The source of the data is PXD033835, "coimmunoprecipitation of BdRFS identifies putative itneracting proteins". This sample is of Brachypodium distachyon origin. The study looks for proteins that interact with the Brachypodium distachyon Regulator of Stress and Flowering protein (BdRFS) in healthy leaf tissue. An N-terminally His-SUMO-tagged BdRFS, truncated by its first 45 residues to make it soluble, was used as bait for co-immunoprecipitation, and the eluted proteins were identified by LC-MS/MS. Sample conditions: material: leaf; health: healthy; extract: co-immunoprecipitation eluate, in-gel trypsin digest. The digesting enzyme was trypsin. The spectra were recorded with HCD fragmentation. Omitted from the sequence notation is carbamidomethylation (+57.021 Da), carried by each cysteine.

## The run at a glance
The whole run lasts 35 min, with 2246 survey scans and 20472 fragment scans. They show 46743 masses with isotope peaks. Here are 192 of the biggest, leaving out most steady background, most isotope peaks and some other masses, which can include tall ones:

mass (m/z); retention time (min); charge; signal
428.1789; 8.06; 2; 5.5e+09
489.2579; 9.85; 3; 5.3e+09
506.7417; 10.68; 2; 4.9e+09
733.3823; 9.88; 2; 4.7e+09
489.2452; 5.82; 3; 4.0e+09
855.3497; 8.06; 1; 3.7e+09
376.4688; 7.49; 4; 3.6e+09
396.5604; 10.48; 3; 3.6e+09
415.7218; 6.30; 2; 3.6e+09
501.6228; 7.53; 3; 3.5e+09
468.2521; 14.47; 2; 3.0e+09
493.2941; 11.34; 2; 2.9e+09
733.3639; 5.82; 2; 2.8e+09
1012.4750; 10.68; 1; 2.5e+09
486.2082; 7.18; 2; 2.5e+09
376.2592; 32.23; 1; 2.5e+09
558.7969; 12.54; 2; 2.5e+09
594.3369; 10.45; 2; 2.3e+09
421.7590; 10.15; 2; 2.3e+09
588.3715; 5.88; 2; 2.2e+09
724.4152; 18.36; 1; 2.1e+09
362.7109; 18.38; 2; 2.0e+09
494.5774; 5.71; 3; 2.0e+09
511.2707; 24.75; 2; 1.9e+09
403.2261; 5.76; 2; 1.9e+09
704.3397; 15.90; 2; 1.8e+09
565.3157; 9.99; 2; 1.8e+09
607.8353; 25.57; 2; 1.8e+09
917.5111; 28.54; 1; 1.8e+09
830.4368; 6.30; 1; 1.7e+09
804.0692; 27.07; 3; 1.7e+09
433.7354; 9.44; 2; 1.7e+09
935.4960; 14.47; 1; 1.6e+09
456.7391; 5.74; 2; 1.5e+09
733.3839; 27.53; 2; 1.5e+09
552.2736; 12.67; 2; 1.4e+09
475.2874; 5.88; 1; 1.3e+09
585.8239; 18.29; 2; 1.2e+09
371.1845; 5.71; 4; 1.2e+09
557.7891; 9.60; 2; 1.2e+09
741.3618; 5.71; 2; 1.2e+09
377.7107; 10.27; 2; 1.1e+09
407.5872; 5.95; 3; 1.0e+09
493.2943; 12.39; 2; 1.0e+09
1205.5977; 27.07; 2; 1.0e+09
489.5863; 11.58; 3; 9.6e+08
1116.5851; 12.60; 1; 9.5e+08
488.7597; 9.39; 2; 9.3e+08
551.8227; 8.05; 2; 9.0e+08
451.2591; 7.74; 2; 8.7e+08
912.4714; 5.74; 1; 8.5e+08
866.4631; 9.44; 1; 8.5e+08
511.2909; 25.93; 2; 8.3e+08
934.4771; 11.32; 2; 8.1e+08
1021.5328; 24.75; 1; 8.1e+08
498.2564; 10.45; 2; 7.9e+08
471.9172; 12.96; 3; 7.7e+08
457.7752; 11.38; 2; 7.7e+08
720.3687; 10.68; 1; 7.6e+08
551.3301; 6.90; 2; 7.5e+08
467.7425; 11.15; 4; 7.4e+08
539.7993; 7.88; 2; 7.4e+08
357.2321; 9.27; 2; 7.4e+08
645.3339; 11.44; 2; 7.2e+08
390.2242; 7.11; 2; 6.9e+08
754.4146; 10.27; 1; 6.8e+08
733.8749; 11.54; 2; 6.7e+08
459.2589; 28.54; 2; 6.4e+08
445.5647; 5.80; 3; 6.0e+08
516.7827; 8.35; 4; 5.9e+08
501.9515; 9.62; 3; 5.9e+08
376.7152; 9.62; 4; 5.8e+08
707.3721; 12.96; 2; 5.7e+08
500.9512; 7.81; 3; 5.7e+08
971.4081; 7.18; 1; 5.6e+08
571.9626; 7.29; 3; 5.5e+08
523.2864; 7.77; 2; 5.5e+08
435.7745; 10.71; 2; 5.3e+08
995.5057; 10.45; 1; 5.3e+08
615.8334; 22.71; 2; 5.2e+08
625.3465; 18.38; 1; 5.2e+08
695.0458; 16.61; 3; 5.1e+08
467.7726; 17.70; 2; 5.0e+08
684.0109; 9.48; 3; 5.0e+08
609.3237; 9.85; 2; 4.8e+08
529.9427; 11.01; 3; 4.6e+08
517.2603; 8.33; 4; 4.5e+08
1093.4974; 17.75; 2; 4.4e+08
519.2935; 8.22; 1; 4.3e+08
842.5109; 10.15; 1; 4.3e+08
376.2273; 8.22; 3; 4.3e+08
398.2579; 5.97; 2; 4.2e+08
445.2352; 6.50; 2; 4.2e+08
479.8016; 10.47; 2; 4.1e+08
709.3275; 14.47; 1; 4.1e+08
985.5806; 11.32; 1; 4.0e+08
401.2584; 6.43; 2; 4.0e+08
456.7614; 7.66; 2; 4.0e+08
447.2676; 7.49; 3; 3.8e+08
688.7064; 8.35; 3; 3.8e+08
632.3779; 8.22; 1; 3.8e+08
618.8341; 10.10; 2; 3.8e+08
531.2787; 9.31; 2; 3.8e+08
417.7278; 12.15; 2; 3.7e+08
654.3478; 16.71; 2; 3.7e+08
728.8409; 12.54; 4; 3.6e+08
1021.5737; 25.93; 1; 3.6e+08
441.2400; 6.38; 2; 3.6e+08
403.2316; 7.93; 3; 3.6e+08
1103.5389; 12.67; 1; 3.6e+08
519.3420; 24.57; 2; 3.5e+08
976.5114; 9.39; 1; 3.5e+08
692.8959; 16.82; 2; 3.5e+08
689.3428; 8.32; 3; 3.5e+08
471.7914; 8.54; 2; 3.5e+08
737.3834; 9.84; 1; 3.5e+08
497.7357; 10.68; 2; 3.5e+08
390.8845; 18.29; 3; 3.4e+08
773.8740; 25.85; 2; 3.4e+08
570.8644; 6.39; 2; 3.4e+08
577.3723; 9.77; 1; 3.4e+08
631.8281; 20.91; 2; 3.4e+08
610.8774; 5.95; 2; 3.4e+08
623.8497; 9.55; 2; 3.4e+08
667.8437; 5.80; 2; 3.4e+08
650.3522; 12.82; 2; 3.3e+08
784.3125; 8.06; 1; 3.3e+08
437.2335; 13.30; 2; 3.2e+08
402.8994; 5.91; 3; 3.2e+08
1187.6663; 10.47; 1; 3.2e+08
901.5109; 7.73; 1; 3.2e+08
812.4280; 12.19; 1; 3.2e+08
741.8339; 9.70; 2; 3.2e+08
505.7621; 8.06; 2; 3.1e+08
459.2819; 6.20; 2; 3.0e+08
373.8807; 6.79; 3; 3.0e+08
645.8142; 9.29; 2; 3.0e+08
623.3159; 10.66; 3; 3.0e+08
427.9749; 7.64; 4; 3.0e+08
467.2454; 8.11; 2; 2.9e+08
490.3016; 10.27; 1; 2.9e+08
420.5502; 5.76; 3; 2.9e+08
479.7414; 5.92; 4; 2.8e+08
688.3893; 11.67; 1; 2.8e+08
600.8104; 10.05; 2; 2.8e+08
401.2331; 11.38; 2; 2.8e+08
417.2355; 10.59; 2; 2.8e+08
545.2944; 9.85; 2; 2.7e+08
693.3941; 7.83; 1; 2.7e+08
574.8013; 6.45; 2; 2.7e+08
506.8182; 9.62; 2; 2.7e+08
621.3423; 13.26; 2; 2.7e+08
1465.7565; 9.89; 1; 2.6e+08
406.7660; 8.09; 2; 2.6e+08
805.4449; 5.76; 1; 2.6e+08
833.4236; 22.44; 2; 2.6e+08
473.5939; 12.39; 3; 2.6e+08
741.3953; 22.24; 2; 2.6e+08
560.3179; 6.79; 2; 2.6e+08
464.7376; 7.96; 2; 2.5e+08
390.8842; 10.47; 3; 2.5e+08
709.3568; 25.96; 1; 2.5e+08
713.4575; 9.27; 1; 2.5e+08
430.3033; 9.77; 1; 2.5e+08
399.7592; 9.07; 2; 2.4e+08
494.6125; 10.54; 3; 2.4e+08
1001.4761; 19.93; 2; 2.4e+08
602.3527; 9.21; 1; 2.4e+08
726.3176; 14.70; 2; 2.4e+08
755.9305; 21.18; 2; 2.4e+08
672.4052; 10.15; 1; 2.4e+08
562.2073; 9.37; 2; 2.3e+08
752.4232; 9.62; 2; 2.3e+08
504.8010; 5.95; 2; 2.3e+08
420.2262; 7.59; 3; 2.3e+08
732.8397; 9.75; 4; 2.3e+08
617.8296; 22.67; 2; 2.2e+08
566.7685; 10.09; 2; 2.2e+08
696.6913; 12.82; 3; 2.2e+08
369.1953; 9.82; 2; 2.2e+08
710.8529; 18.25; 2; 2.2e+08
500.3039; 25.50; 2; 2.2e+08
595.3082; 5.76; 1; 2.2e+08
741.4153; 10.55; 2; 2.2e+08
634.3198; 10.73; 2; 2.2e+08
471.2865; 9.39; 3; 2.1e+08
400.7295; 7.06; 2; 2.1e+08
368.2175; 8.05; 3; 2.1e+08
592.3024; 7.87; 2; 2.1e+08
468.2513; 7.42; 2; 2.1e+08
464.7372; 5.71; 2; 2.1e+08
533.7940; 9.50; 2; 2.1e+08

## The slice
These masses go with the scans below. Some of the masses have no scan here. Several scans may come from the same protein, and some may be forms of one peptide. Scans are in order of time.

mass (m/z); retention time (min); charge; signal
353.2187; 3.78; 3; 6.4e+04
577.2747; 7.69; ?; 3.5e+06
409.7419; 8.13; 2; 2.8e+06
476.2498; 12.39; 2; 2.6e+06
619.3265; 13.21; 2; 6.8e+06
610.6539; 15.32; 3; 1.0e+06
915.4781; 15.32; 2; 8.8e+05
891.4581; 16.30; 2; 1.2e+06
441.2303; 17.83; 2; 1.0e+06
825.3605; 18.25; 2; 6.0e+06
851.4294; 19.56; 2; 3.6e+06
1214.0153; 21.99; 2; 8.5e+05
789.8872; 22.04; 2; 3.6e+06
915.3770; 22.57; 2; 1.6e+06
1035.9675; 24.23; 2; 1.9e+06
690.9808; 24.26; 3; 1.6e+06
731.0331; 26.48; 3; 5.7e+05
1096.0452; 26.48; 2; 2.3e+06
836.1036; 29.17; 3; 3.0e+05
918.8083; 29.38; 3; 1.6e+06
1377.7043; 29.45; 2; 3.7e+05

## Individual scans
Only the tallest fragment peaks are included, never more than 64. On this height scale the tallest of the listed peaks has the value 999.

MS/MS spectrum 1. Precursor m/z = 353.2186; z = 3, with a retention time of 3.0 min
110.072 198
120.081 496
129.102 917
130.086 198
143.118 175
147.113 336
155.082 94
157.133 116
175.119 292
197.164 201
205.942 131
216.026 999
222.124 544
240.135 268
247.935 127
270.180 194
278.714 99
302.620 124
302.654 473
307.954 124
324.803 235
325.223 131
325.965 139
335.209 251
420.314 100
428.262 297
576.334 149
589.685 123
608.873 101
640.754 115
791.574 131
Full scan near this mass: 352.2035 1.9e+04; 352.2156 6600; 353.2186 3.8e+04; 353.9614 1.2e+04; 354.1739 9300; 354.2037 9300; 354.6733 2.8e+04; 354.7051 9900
Peptide call: no reliable match

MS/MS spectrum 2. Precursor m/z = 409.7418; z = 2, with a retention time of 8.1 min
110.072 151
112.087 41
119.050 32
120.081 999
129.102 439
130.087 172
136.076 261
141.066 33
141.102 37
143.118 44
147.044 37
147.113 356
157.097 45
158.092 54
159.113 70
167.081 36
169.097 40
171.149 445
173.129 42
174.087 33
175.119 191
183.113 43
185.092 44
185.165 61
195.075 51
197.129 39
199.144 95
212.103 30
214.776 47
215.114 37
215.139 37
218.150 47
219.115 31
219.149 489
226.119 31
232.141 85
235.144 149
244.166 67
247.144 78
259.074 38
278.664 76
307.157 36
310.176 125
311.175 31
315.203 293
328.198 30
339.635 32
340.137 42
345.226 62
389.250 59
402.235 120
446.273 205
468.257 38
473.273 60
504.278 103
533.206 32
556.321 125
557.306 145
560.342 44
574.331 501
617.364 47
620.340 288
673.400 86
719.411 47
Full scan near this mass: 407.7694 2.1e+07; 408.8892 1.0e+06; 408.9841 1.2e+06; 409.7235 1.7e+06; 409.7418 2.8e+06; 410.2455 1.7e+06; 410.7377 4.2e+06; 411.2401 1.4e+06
Peptide call: VVFASPAK
Confidence: near certain
Protein: Uncharacterized protein (LOC100837095, I1I3S9)
Fragment matches: 147.113 [y1] | 218.150 [y2] | 315.203 [y3] | 402.235 [y4] | 473.273 [y5] | 620.340 [y6] | 719.411 [y7] | 199.144 [b2] | 504.278 [b5] | 129.102 [y1-H2O] | 130.087 [y1-NH3] | 328.198 [b3-H2O] | 171.149 [a2] | 120.081 [F immonium]

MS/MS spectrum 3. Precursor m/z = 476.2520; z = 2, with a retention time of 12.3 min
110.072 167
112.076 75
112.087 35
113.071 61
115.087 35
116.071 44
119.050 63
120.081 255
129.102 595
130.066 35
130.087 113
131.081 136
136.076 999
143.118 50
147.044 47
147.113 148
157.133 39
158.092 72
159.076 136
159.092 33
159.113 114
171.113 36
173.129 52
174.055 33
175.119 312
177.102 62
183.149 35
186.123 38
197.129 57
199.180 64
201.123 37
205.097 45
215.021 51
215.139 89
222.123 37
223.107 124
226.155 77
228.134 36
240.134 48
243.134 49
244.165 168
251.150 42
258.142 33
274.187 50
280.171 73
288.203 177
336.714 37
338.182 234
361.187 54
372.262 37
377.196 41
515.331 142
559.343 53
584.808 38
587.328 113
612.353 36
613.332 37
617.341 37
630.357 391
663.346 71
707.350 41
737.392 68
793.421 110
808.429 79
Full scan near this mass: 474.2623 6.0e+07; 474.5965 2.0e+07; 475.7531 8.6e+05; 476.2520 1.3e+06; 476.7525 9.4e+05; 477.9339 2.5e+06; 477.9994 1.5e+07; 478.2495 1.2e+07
Peptide call: ASYN[+0.9840]GGLLR
Confidence: near certain
Protein: NAD(P)H dehydrogenase (quinone) (LOC100840711, I1HVA9)
Fragment matches: 175.119 [y1] | 288.203 [y2] | 515.331 [y5] | 630.357 [y6] | 793.421 [y7] | 159.076 [b2] | 158.092 [y1-NH3] | 613.332 [y6-NH3] | 131.081 [a2] | 228.134 [int. GGL] | 112.087 [R-NH3 immonium] | 136.076 [Y immonium]

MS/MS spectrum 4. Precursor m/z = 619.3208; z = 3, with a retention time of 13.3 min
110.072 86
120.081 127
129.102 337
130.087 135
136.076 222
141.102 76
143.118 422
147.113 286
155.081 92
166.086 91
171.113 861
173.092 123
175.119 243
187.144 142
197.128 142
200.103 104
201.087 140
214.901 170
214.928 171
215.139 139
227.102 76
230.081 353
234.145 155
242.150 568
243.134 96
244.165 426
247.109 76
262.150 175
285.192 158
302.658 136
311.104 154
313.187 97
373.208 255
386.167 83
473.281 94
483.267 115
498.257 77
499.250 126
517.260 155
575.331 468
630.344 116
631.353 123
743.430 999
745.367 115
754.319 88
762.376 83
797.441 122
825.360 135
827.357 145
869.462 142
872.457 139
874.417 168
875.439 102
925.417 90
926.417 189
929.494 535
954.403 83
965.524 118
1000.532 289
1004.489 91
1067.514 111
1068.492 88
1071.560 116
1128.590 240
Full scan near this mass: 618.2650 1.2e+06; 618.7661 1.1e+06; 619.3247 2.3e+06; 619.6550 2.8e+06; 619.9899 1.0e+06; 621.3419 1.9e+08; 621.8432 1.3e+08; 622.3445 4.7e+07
Peptide call: LTNRPN[+0.9840]ATIEDIGSPEK
Confidence: toss-up
Runners-up: LTN[+0.9840]RPNATIEDIGSPEK (toss-up)
The site of the modification is ambiguous.
Protein: PsbP C-terminal domain-containing protein (LOC100845273, I1HSL2)
Fragment matches, assuming the first: 147.113 [y1] | 373.208 [y3] | 517.260 [y5] | 630.344 [y6] | 745.367 [y7] | 874.417 [y8] | 215.139 [b2] | 129.102 [y1-H2O] | 130.087 [y1-NH3] | 499.250 [y5-H2O] | 197.128 [b2-H2O] | 187.144 [a2]

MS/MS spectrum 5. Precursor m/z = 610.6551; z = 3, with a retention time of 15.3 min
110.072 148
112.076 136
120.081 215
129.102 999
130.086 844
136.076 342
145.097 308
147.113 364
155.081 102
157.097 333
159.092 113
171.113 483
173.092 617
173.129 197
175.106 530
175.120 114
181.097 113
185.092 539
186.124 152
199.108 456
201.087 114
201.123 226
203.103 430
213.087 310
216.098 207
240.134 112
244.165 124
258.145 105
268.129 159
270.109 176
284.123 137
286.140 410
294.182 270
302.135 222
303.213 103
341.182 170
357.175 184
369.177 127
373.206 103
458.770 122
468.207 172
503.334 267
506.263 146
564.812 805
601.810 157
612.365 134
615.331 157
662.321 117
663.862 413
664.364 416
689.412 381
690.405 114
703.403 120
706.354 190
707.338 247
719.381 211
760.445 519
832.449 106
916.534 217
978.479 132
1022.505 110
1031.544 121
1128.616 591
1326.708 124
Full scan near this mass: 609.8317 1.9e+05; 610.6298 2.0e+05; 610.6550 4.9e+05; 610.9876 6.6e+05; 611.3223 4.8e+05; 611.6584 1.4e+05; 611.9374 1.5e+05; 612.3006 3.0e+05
Peptide call: TTTAEPTPDGVAWTVRK
Confidence: near certain
Protein: Peptide N-acetyl-beta-D-glucosaminyl asparaginase amidase A N-terminal domain-containing protein (LOC100827064, I1HJQ7)
Fragment matches: 147.113 [y1] | 303.213 [y2] | 503.334 [y4] | 689.412 [y5] | 760.445 [y6] | 916.534 [y8] | 458.770 [y8^2] | 1128.616 [y10] | 564.812 [y10^2] | 615.331 [y11^2] | 1326.708 [y12] | 663.862 [y12^2] | 203.103 [b2] | 129.102 [y1-H2O] | 130.086 [y1-NH3] | 719.381 [y13-H2O^2] | 185.092 [b2-H2O] | 286.140 [b3-H2O] | 357.175 [b4-H2O] | 175.106 [a2] | 145.097 [int. TA-CO] | 155.081 [int. TA-H2O] | 157.097 [int. GV] | 171.113 [int. VA] | 173.092 [int. TA] | 173.129 [int. TV-CO] | 181.097 [int. PT-H2O] | 199.108 [int. PT] | 201.087 [int. AE] | 201.123 [int. TV] | 213.087 [int. PD] | 270.109 [int. PDG] | 284.123 [int. TAE-H2O] | 302.135 [int. TAE] | 369.177 [int. PDGV] | 468.207 [int. PTPDG] | 159.092 [W immonium] | 664.364 [y12^2 isotope]

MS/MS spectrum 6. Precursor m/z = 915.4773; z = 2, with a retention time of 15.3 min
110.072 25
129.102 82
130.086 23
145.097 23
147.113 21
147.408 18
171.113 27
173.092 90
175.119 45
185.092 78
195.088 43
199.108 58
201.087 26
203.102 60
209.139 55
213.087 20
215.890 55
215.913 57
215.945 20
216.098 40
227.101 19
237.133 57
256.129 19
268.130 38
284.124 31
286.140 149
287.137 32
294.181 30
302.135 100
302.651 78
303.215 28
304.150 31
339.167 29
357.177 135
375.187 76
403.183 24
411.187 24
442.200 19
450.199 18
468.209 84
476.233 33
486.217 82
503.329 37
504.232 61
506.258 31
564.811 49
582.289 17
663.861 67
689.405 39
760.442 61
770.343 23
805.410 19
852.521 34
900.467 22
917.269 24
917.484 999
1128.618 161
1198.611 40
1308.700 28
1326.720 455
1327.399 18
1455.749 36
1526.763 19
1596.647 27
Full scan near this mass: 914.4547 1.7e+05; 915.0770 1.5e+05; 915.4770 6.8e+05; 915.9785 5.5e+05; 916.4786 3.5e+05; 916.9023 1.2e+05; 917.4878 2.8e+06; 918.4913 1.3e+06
Same neutral mass as scan 5, in a different charge state and at about the same time. The peaks in common include that scan's y2, y4, y5, y6, y10, y10^2, y12 and y12^2.
Peptide call: TTTAEPTPDGVAWTVRK
Confidence: near certain
Protein: Peptide N-acetyl-beta-D-glucosaminyl asparaginase amidase A N-terminal domain-containing protein (LOC100827064, I1HJQ7)
Fragment matches: 147.113 [y1] | 303.215 [y2] | 503.329 [y4] | 689.405 [y5] | 760.442 [y6] | 1128.618 [y10] | 564.811 [y10^2] | 1326.720 [y12] | 663.861 [y12^2] | 1455.749 [y13] | 203.102 [b2] | 304.150 [b3] | 375.187 [b4] | 504.232 [b5] | 129.102 [y1-H2O] | 130.086 [y1-NH3] | 1308.700 [y12-H2O] | 805.410 [y15-H2O^2] | 185.092 [b2-H2O] | 286.140 [b3-H2O] | 357.177 [b4-H2O] | 486.217 [b5-H2O] | 476.233 [a5] | 284.124 [int. TAE-H2O] | 302.135 [int. TAE] | 403.183 [int. TTAE] | 411.187 [int. PTPD] | 468.209 [int. PTPDG]

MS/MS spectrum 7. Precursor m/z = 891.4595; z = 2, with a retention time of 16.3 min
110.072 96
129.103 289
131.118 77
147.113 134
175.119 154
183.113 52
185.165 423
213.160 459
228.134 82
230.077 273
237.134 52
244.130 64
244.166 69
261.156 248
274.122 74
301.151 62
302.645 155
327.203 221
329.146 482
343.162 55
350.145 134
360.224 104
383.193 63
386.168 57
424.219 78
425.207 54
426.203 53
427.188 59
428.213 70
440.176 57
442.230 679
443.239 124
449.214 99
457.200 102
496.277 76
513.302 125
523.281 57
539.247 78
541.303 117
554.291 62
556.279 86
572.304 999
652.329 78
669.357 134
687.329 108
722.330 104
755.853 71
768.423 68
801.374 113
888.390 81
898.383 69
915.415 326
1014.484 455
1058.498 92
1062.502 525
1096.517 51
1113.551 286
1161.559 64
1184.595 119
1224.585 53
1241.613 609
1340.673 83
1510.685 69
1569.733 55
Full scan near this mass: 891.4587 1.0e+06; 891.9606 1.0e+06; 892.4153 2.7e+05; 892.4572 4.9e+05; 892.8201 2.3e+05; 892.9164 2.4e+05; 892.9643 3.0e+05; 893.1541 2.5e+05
Peptide call: LVNDVGAVVNNDPDVNK
Confidence: near certain
Protein: Alpha-1,4 glucan phosphorylase (LOC100827967, I1HTF8)
Fragment matches: 147.113 [y1] | 261.156 [y2] | 360.224 [y3] | 572.304 [y5] | 687.329 [y6] | 801.374 [y7] | 915.415 [y8] | 1014.484 [y9] | 1113.551 [y10] | 1184.595 [y11] | 1241.613 [y12] | 1340.673 [y13] | 213.160 [b2] | 327.203 [b3] | 442.230 [b4] | 541.303 [b5] | 669.357 [b7] | 768.423 [b8] | 129.103 [y1-H2O] | 244.130 [y2-NH3] | 554.291 [y5-H2O] | 898.383 [y8-NH3] | 1096.517 [y10-NH3] | 1224.585 [y12-NH3] | 424.219 [b4-H2O] | 425.207 [b4-NH3] | 652.329 [b7-NH3] | 185.165 [a2] | 513.302 [a5] | 228.134 [int. VGA] | 230.077 [int. ND] | 329.146 [int. VND] | 343.162 [int. DVGA] | 386.168 [int. NDVG] | 428.213 [int. VNDV]

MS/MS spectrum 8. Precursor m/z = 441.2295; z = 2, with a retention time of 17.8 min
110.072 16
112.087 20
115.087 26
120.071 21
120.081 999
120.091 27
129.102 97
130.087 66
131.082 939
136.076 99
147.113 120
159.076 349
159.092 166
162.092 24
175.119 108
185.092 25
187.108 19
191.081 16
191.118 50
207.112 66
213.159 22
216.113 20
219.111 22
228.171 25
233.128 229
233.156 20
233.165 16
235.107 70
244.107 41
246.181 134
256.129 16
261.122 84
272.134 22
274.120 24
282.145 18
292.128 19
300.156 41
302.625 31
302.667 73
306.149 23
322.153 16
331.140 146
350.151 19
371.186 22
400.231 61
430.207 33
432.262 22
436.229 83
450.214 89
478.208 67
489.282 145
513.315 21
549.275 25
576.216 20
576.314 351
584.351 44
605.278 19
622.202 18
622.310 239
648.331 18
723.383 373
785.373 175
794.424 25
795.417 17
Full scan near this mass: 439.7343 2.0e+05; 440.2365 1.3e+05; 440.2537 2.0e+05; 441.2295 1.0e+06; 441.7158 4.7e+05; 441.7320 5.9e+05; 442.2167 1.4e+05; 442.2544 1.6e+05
Peptide call: SAFSGWVK
Confidence: near certain
Protein: Peptide N-acetyl-beta-D-glucosaminyl asparaginase amidase A N-terminal domain-containing protein (LOC100827064, I1HJQ7)
Fragment matches: 147.113 [y1] | 246.181 [y2] | 432.262 [y3] | 489.282 [y4] | 576.314 [y5] | 723.383 [y6] | 794.424 [y7] | 159.076 [b2] | 129.102 [y1-H2O] | 130.087 [y1-NH3] | 228.171 [y2-H2O] | 131.082 [a2] | 191.118 [int. AF-CO] | 207.112 [int. FS-CO] | 216.113 [int. GW-CO] | 219.111 [int. AF] | 235.107 [int. FS] | 244.107 [int. GW] | 274.120 [int. FSG-H2O] | 292.128 [int. FSG] | 331.140 [int. SGW] | 430.207 [int. SGWV] | 478.208 [int. FSGW] | 120.081 [F immonium] | 159.092 [W immonium]

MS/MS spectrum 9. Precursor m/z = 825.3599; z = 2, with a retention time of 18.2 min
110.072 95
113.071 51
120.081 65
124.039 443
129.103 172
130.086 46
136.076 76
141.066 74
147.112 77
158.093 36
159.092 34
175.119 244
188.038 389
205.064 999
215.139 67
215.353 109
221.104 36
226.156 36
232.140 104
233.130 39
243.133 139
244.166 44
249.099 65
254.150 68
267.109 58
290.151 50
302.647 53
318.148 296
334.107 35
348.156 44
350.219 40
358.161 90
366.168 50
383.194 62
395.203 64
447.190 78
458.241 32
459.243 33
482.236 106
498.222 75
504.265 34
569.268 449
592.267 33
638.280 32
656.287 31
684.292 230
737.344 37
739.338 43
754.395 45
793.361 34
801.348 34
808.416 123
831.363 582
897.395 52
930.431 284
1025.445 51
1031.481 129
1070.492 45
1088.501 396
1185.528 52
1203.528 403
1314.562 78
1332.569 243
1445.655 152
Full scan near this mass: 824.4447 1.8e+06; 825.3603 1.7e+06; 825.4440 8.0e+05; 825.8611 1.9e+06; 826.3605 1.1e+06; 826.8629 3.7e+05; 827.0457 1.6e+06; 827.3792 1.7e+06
Peptide call: GM[+15.9949]LEDGTVFDSSYGR
Confidence: near certain
Protein: peptidylprolyl isomerase (LOC100833134, I1GVV4)
Fragment matches: 175.119 [y1] | 232.140 [y2] | 395.203 [y3] | 482.236 [y4] | 569.268 [y5] | 684.292 [y6] | 831.363 [y7] | 930.431 [y8] | 1031.481 [y9] | 1088.501 [y10] | 1203.528 [y11] | 1332.569 [y12] | 1445.655 [y13] | 205.064 [b2] | 318.148 [b3] | 447.190 [b4] | 158.093 [y1-NH3] | 1070.492 [y10-H2O] | 1314.562 [y12-H2O] | 141.066 [b2-CH4SO] | 254.150 [b3-CH4SO] | 383.194 [b4-CH4SO] | 498.222 [b5-CH4SO] | 656.287 [b7-CH4SO] | 801.348 [b8-H2O] | 290.151 [a3] | 793.361 [p-CH4SO^2] | 215.139 [int. LE-CO] | 243.133 [int. LE] | 358.161 [int. LED] | 120.081 [F immonium] | 136.076 [Y immonium]

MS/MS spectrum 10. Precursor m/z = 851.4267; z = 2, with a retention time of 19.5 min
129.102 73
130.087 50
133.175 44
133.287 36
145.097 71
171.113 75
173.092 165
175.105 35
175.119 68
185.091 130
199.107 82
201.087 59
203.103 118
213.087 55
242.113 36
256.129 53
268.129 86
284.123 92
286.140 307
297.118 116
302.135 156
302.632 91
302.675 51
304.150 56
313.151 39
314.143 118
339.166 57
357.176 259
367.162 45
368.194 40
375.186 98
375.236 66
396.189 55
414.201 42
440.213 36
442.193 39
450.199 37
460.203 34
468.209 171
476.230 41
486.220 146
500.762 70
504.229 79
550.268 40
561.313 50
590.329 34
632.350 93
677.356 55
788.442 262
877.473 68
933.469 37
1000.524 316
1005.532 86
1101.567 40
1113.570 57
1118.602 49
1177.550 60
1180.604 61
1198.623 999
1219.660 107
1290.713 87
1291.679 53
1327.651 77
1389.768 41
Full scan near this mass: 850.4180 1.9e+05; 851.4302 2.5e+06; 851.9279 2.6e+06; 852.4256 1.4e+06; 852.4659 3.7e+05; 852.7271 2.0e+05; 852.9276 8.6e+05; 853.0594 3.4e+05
Relative to scan 6, the neutral mass is about 128.10 Da lighter. Recurring here: that scan's b2, b3, b4 and b5. Shifted by that mass: scan 6's y2 to 175.119 (y1 here), y4 to 375.236 (y3 here), y5 to 561.313 (y4 here), y6 to 632.350 (y5 here), y10 to 1000.524 (y9 here).
Peptide call: TTTAEPTPDGVAWTVR
Confidence: near certain
Protein: Peptide N-acetyl-beta-D-glucosaminyl asparaginase amidase A N-terminal domain-containing protein (LOC100827064, I1HJQ7)
Fragment matches: 175.119 [y1] | 375.236 [y3] | 561.313 [y4] | 632.350 [y5] | 788.442 [y7] | 1000.524 [y9] | 500.762 [y9^2] | 1101.567 [y10] | 1198.623 [y11] | 1327.651 [y12] | 203.103 [b2] | 304.150 [b3] | 375.186 [b4] | 504.229 [b5] | 1180.604 [y11-H2O] | 185.091 [b2-H2O] | 286.140 [b3-H2O] | 357.176 [b4-H2O] | 486.220 [b5-H2O] | 175.105 [a2] | 145.097 [int. TA-CO] | 171.113 [int. VA] | 173.092 [int. TA] | 199.107 [int. PT] | 201.087 [int. AE] | 213.087 [int. PD] | 284.123 [int. TAE-H2O] | 302.135 [int. TAE] | 440.213 [int. PDGVA] | 468.209 [int. PTPDG]

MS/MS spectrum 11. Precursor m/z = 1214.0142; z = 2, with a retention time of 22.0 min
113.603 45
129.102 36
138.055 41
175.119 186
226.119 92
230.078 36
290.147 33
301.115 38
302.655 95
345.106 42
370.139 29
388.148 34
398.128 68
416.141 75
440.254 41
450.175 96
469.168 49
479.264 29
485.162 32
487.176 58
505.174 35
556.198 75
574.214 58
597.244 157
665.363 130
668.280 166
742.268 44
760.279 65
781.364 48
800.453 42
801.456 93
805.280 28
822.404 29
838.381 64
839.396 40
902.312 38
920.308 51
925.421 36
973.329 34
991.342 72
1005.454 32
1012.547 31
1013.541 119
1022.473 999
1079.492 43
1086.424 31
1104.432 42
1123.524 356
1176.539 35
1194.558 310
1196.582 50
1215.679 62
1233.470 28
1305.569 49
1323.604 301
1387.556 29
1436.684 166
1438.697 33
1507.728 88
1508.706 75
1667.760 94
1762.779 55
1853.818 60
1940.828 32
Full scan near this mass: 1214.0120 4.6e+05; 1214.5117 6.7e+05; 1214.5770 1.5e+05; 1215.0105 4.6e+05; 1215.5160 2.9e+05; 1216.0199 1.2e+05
Peptide call: ADGGDASGECALEATPSGLAFCDR
Confidence: near certain
Protein: peptidylprolyl isomerase (LOC100833134, I1GVV4)
Fragment matches: 175.119 [y1] | 290.147 [y2] | 450.175 [y3] | 597.244 [y4] | 668.280 [y5] | 781.364 [y6] | 838.381 [y7] | 925.421 [y8] | 1022.473 [y9] | 1123.524 [y10] | 1194.558 [y11] | 1323.604 [y12] | 1436.684 [y13] | 1507.728 [y14] | 1667.760 [y15] | 1853.818 [y17] | 1940.828 [y18] | 301.115 [b4] | 416.141 [b5] | 487.176 [b6] | 574.214 [b7] | 760.279 [b9] | 920.308 [b10] | 991.342 [b11] | 1104.432 [b12] | 1233.470 [b13] | 1005.454 [y9-NH3] | 1176.539 [y11-H2O] | 1305.569 [y12-H2O] | 398.128 [b5-H2O] | 469.168 [b6-H2O] | 556.198 [b7-H2O] | 742.268 [b9-H2O] | 973.329 [b11-H2O] | 1086.424 [b12-H2O] | 1387.556 [b15-H2O] | 388.148 [a5] | 230.078 [int. DGG] | 345.106 [int. DGGD]

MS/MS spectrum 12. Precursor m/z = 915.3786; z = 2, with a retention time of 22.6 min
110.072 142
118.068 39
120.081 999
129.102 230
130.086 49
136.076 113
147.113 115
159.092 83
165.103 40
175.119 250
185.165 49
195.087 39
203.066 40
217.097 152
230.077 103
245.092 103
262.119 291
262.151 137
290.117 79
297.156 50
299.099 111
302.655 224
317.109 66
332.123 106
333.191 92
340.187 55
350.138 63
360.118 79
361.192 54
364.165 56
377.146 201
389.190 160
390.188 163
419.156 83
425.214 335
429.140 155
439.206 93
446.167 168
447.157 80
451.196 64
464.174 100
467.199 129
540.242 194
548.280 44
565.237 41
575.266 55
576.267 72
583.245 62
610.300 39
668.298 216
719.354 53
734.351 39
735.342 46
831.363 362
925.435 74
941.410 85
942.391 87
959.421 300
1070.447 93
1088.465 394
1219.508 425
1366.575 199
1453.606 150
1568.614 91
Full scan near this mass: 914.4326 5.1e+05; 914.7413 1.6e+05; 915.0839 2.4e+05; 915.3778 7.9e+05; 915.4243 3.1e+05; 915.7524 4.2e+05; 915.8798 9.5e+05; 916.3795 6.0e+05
Peptide call: FNDSFMEQYQDYSR
Confidence: near certain
Protein: Alanine aminotransferase 2 (BRADI_1g59220v3, A0A2K2DSF5)
Fragment matches: 175.119 [y1] | 262.151 [y2] | 425.214 [y3] | 540.242 [y4] | 668.298 [y5] | 831.363 [y6] | 959.421 [y7] | 1088.465 [y8] | 1219.508 [y9] | 1366.575 [y10] | 1453.606 [y11] | 262.119 [b2] | 377.146 [b3] | 464.174 [b4] | 1568.614 [b12] | 941.410 [y7-H2O] | 942.391 [y7-NH3] | 1070.447 [y8-H2O] | 245.092 [b2-NH3] | 360.118 [b3-NH3] | 446.167 [b4-H2O] | 203.066 [int. DS] | 230.077 [int. ND] | 299.099 [int. NDS-H2O] | 317.109 [int. NDS] | 120.081 [F immonium] | 136.076 [Y immonium]

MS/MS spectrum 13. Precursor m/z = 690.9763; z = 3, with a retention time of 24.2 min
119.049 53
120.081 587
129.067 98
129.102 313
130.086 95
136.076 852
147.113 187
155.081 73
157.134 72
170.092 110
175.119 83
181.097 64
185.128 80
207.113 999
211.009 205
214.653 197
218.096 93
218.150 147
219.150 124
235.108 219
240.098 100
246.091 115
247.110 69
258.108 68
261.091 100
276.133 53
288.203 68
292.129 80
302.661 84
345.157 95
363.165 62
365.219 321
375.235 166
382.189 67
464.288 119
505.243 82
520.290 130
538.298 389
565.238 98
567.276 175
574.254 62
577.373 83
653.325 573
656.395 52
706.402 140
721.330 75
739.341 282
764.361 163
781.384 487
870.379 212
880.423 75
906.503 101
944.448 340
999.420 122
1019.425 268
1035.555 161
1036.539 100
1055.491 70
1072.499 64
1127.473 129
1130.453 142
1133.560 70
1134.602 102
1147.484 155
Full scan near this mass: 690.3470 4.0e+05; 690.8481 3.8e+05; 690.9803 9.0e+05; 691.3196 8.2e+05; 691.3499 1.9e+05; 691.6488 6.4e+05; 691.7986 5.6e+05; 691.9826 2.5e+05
Peptide call: KFNDSFMEQYQDYSRL
Confidence: very likely
Protein: Alanine aminotransferase 2 (BRADI_1g59220v3, A0A2K2DSF5)
Fragment matches: 288.203 [y2] | 375.235 [y3] | 538.298 [y4] | 653.325 [y5] | 781.384 [y6] | 944.448 [y7] | 1072.499 [y8] | 505.243 [b4] | 739.341 [b6] | 870.379 [b7] | 999.420 [b8] | 1127.473 [b9] | 520.290 [y4-H2O] | 764.361 [y6-NH3] | 382.189 [y6-H2O^2] | 721.330 [b6-H2O] | 207.113 [int. SF-CO] | 235.108 [int. SF] | 240.098 [int. EQ-H2O] | 258.108 [int. EQ] | 261.091 [int. ME] | 292.129 [int. QY] | 120.081 [F immonium] | 136.076 [Y immonium]

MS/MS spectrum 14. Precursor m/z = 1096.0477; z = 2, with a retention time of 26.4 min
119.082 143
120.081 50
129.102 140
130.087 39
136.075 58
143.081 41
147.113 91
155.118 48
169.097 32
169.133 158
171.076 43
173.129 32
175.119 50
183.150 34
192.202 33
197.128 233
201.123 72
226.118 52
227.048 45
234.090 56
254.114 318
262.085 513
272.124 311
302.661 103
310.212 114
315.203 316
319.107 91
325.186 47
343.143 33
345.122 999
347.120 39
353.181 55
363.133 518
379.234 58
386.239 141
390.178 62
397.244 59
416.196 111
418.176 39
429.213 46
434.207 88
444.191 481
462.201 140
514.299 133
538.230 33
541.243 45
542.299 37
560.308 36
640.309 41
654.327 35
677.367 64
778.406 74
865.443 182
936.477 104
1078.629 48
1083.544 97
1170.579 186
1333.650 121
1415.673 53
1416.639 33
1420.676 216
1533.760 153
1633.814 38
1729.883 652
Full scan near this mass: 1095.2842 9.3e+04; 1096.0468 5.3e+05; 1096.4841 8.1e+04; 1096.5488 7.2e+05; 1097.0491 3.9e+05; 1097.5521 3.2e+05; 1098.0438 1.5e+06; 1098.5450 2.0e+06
Peptide call: TCTVPVLSYSFASTYGAAPAK
Confidence: near certain
Protein: Peptide N-acetyl-beta-D-glucosaminyl asparaginase amidase A N-terminal domain-containing protein (LOC100827064, I1HJQ7)
Fragment matches: 147.113 [y1] | 315.203 [y3] | 386.239 [y4] | 514.299 [y6] | 677.367 [y7] | 778.406 [y8] | 865.443 [y9] | 936.477 [y10] | 1083.544 [y11] | 1170.579 [y12] | 1333.650 [y13] | 1420.676 [y14] | 1533.760 [y15] | 1729.883 [y17] | 262.085 [b2] | 363.133 [b3] | 462.201 [b4] | 129.102 [y1-H2O] | 130.087 [y1-NH3] | 201.123 [y2-NH3] | 345.122 [b3-H2O] | 444.191 [b4-H2O] | 541.243 [b5-H2O] | 640.309 [b6-H2O] | 234.090 [a2] | 434.207 [a4] | 143.081 [int. AA] | 169.097 [int. AP] | 169.133 [int. VP-CO] | 197.128 [int. VP] | 310.212 [int. PVL] | 397.244 [int. TVPV] | 560.308 [int. PVLSY] | 120.081 [F immonium] | 136.075 [Y immonium]

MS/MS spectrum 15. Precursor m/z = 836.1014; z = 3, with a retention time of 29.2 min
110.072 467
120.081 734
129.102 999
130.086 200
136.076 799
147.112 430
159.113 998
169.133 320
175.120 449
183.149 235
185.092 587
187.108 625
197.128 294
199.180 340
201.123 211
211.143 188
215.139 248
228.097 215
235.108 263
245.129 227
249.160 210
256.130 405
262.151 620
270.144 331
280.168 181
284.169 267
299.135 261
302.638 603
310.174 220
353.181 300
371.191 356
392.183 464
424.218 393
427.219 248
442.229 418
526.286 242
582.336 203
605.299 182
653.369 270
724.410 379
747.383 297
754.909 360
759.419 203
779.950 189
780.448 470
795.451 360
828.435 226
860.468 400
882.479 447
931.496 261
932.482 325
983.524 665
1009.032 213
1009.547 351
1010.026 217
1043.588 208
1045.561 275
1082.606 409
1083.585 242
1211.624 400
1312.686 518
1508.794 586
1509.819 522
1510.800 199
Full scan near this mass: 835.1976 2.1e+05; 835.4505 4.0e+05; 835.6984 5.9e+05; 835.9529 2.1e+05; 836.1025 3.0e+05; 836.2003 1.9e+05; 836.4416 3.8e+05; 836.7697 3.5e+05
Peptide call: SVTTAYLDFPVTEVTSAAAANLHK
Confidence: near certain
Protein: Subtilisin-like protease (LOC100841780, I1GMZ8)
Fragment matches: 147.112 [y1] | 284.169 [y2] | 582.336 [y5] | 653.369 [y6] | 724.410 [y7] | 795.451 [y8] | 882.479 [y9] | 983.524 [y10] | 1082.606 [y11] | 1211.624 [y12] | 1312.686 [y13] | 1508.794 [y15] | 754.909 [y15^2] | 828.435 [y16^2] | 187.108 [b2] | 129.102 [y1-H2O] | 130.086 [y1-NH3] | 270.144 [b3-H2O] | 371.191 [b4-H2O] | 442.229 [b5-H2O] | 605.299 [b6-H2O] | 159.113 [a2] | 169.133 [int. PV-CO] | 197.128 [int. PV] | 201.123 [int. VT] | 235.108 [int. AY] | 245.129 [int. FP] | 392.183 [int. YLD] | 427.219 [int. PVTE] | 526.286 [int. PVTEV] | 110.072 [H immonium] | 120.081 [F immonium] | 136.076 [Y immonium]

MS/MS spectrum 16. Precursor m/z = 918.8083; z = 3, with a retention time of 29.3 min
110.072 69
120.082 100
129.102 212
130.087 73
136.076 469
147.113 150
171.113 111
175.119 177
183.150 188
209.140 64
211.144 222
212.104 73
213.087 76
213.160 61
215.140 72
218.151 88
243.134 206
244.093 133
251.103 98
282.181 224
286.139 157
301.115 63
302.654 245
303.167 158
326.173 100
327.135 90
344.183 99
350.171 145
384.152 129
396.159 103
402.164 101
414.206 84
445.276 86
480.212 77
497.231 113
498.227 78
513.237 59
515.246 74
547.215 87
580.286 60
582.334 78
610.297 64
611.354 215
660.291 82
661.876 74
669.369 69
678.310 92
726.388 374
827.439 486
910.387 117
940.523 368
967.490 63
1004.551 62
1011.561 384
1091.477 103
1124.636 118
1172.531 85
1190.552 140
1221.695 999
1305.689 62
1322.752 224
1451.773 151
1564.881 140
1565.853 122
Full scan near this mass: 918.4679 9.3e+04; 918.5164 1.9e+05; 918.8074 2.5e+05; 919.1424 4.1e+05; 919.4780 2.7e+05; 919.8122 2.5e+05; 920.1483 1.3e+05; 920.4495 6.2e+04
Peptide call: IGDQTYYSYVLETPLALTGSHNLAK
Confidence: near certain
Protein: PsbP C-terminal domain-containing protein (LOC100845273, I1HSL2)
Fragment matches: 147.113 [y1] | 218.151 [y2] | 445.276 [y4] | 582.334 [y5] | 669.369 [y6] | 726.388 [y7] | 827.439 [y8] | 940.523 [y9] | 1011.561 [y10] | 1124.636 [y11] | 1221.695 [y12] | 611.354 [y12^2] | 1322.752 [y13] | 661.876 [y13^2] | 1451.773 [y14] | 1564.881 [y15] | 171.113 [b2] | 286.139 [b3] | 414.206 [b4] | 515.246 [b5] | 678.310 [b6] | 1091.477 [b9] | 1190.552 [b10] | 129.102 [y1-H2O] | 130.087 [y1-NH3] | 497.231 [b5-H2O] | 498.227 [b5-NH3] | 660.291 [b6-H2O] | 910.387 [b8-H2O] | 1172.531 [b10-H2O] | 183.150 [int. PL-CO] | 211.144 [int. PL] | 213.160 [int. VL] | 215.140 [int. LT] | 243.134 [int. LE] | 244.093 [int. DQ] | 251.103 [int. YS] | 282.181 [int. PLA] | 301.115 [int. GDQ] | 326.173 [int. LET-H2O] | 327.135 [int. YY] | 344.183 [int. LET] | 350.171 [int. SYV] | 402.164 [int. GDQT] | 513.237 [int. YSYV] | 110.072 [H immonium] | 136.076 [Y immonium]

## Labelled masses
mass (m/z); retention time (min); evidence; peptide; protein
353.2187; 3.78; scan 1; unknown; -
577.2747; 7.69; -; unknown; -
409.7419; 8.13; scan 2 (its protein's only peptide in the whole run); VVFASPAK; Uncharacterized protein (I1I3S9) (rests on one peptide)
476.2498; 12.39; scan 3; ASYN[+0.9840]GGLLR; NAD(P)H dehydrogenase (quinone) (I1HVA9)
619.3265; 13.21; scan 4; LTNRPN[+0.9840]ATIEDIGSPEK (site uncertain); PsbP C-terminal domain-containing protein (I1HSL2)
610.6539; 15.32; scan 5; TTTAEPTPDGVAWTVRK; Peptide N-acetyl-beta-D-glucosaminyl asparaginase amidase A N-terminal domain-containing protein (I1HJQ7)
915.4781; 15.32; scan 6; TTTAEPTPDGVAWTVRK; Peptide N-acetyl-beta-D-glucosaminyl asparaginase amidase A N-terminal domain-containing protein (I1HJQ7)
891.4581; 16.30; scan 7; LVNDVGAVVNNDPDVNK; Alpha-1,4 glucan phosphorylase (I1HTF8)
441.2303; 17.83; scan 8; SAFSGWVK; Peptide N-acetyl-beta-D-glucosaminyl asparaginase amidase A N-terminal domain-containing protein (I1HJQ7)
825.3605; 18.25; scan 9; GM[+15.9949]LEDGTVFDSSYGR; peptidylprolyl isomerase (I1GVV4)
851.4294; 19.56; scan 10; TTTAEPTPDGVAWTVR; Peptide N-acetyl-beta-D-glucosaminyl asparaginase amidase A N-terminal domain-containing protein (I1HJQ7)
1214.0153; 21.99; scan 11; ADGGDASGECALEATPSGLAFCDR; peptidylprolyl isomerase (I1GVV4)
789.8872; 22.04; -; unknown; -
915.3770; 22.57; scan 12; FNDSFMEQYQDYSR; Alanine aminotransferase 2 (A0A2K2DSF5)
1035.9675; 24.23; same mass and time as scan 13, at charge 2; KFNDSFMEQYQDYSRL; Alanine aminotransferase 2 (A0A2K2DSF5)
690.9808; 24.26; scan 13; KFNDSFMEQYQDYSRL; Alanine aminotransferase 2 (A0A2K2DSF5)
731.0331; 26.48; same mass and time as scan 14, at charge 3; TCTVPVLSYSFASTYGAAPAK; Peptide N-acetyl-beta-D-glucosaminyl asparaginase amidase A N-terminal domain-containing protein (I1HJQ7)
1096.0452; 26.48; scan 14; TCTVPVLSYSFASTYGAAPAK; Peptide N-acetyl-beta-D-glucosaminyl asparaginase amidase A N-terminal domain-containing protein (I1HJQ7)
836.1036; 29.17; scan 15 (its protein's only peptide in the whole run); SVTTAYLDFPVTEVTSAAAANLHK; Subtilisin-like protease (I1GMZ8) (rests on one peptide)
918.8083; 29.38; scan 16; IGDQTYYSYVLETPLALTGSHNLAK; PsbP C-terminal domain-containing protein (I1HSL2)
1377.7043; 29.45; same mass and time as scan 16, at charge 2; IGDQTYYSYVLETPLALTGSHNLAK; PsbP C-terminal domain-containing protein (I1HSL2)

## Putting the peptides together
- Scans 4 and 16: 2 peptides of PsbP C-terminal domain-containing protein (LOC100845273, I1HSL2). These scans cover residues 176-192 and 219-243 of its 279 residues.
- Scans 5, 6, 8, 10 and 14: 4 peptides of Peptide N-acetyl-beta-D-glucosaminyl asparaginase amidase A N-terminal domain-containing protein (LOC100827064, I1HJQ7). These scans cover residues 63-83, 128-144 and 426-433 of its 628 residues.
- Scans 9 and 11: 2 peptides of peptidylprolyl isomerase (LOC100833134, I1GVV4). These scans cover residues 80-103 and 123-137 of its 218 residues.
- Scans 12 and 13: 2 peptides of Alanine aminotransferase 2 (BRADI_1g59220v3, A0A2K2DSF5). These scans cover residues 463-478 of its 478 residues.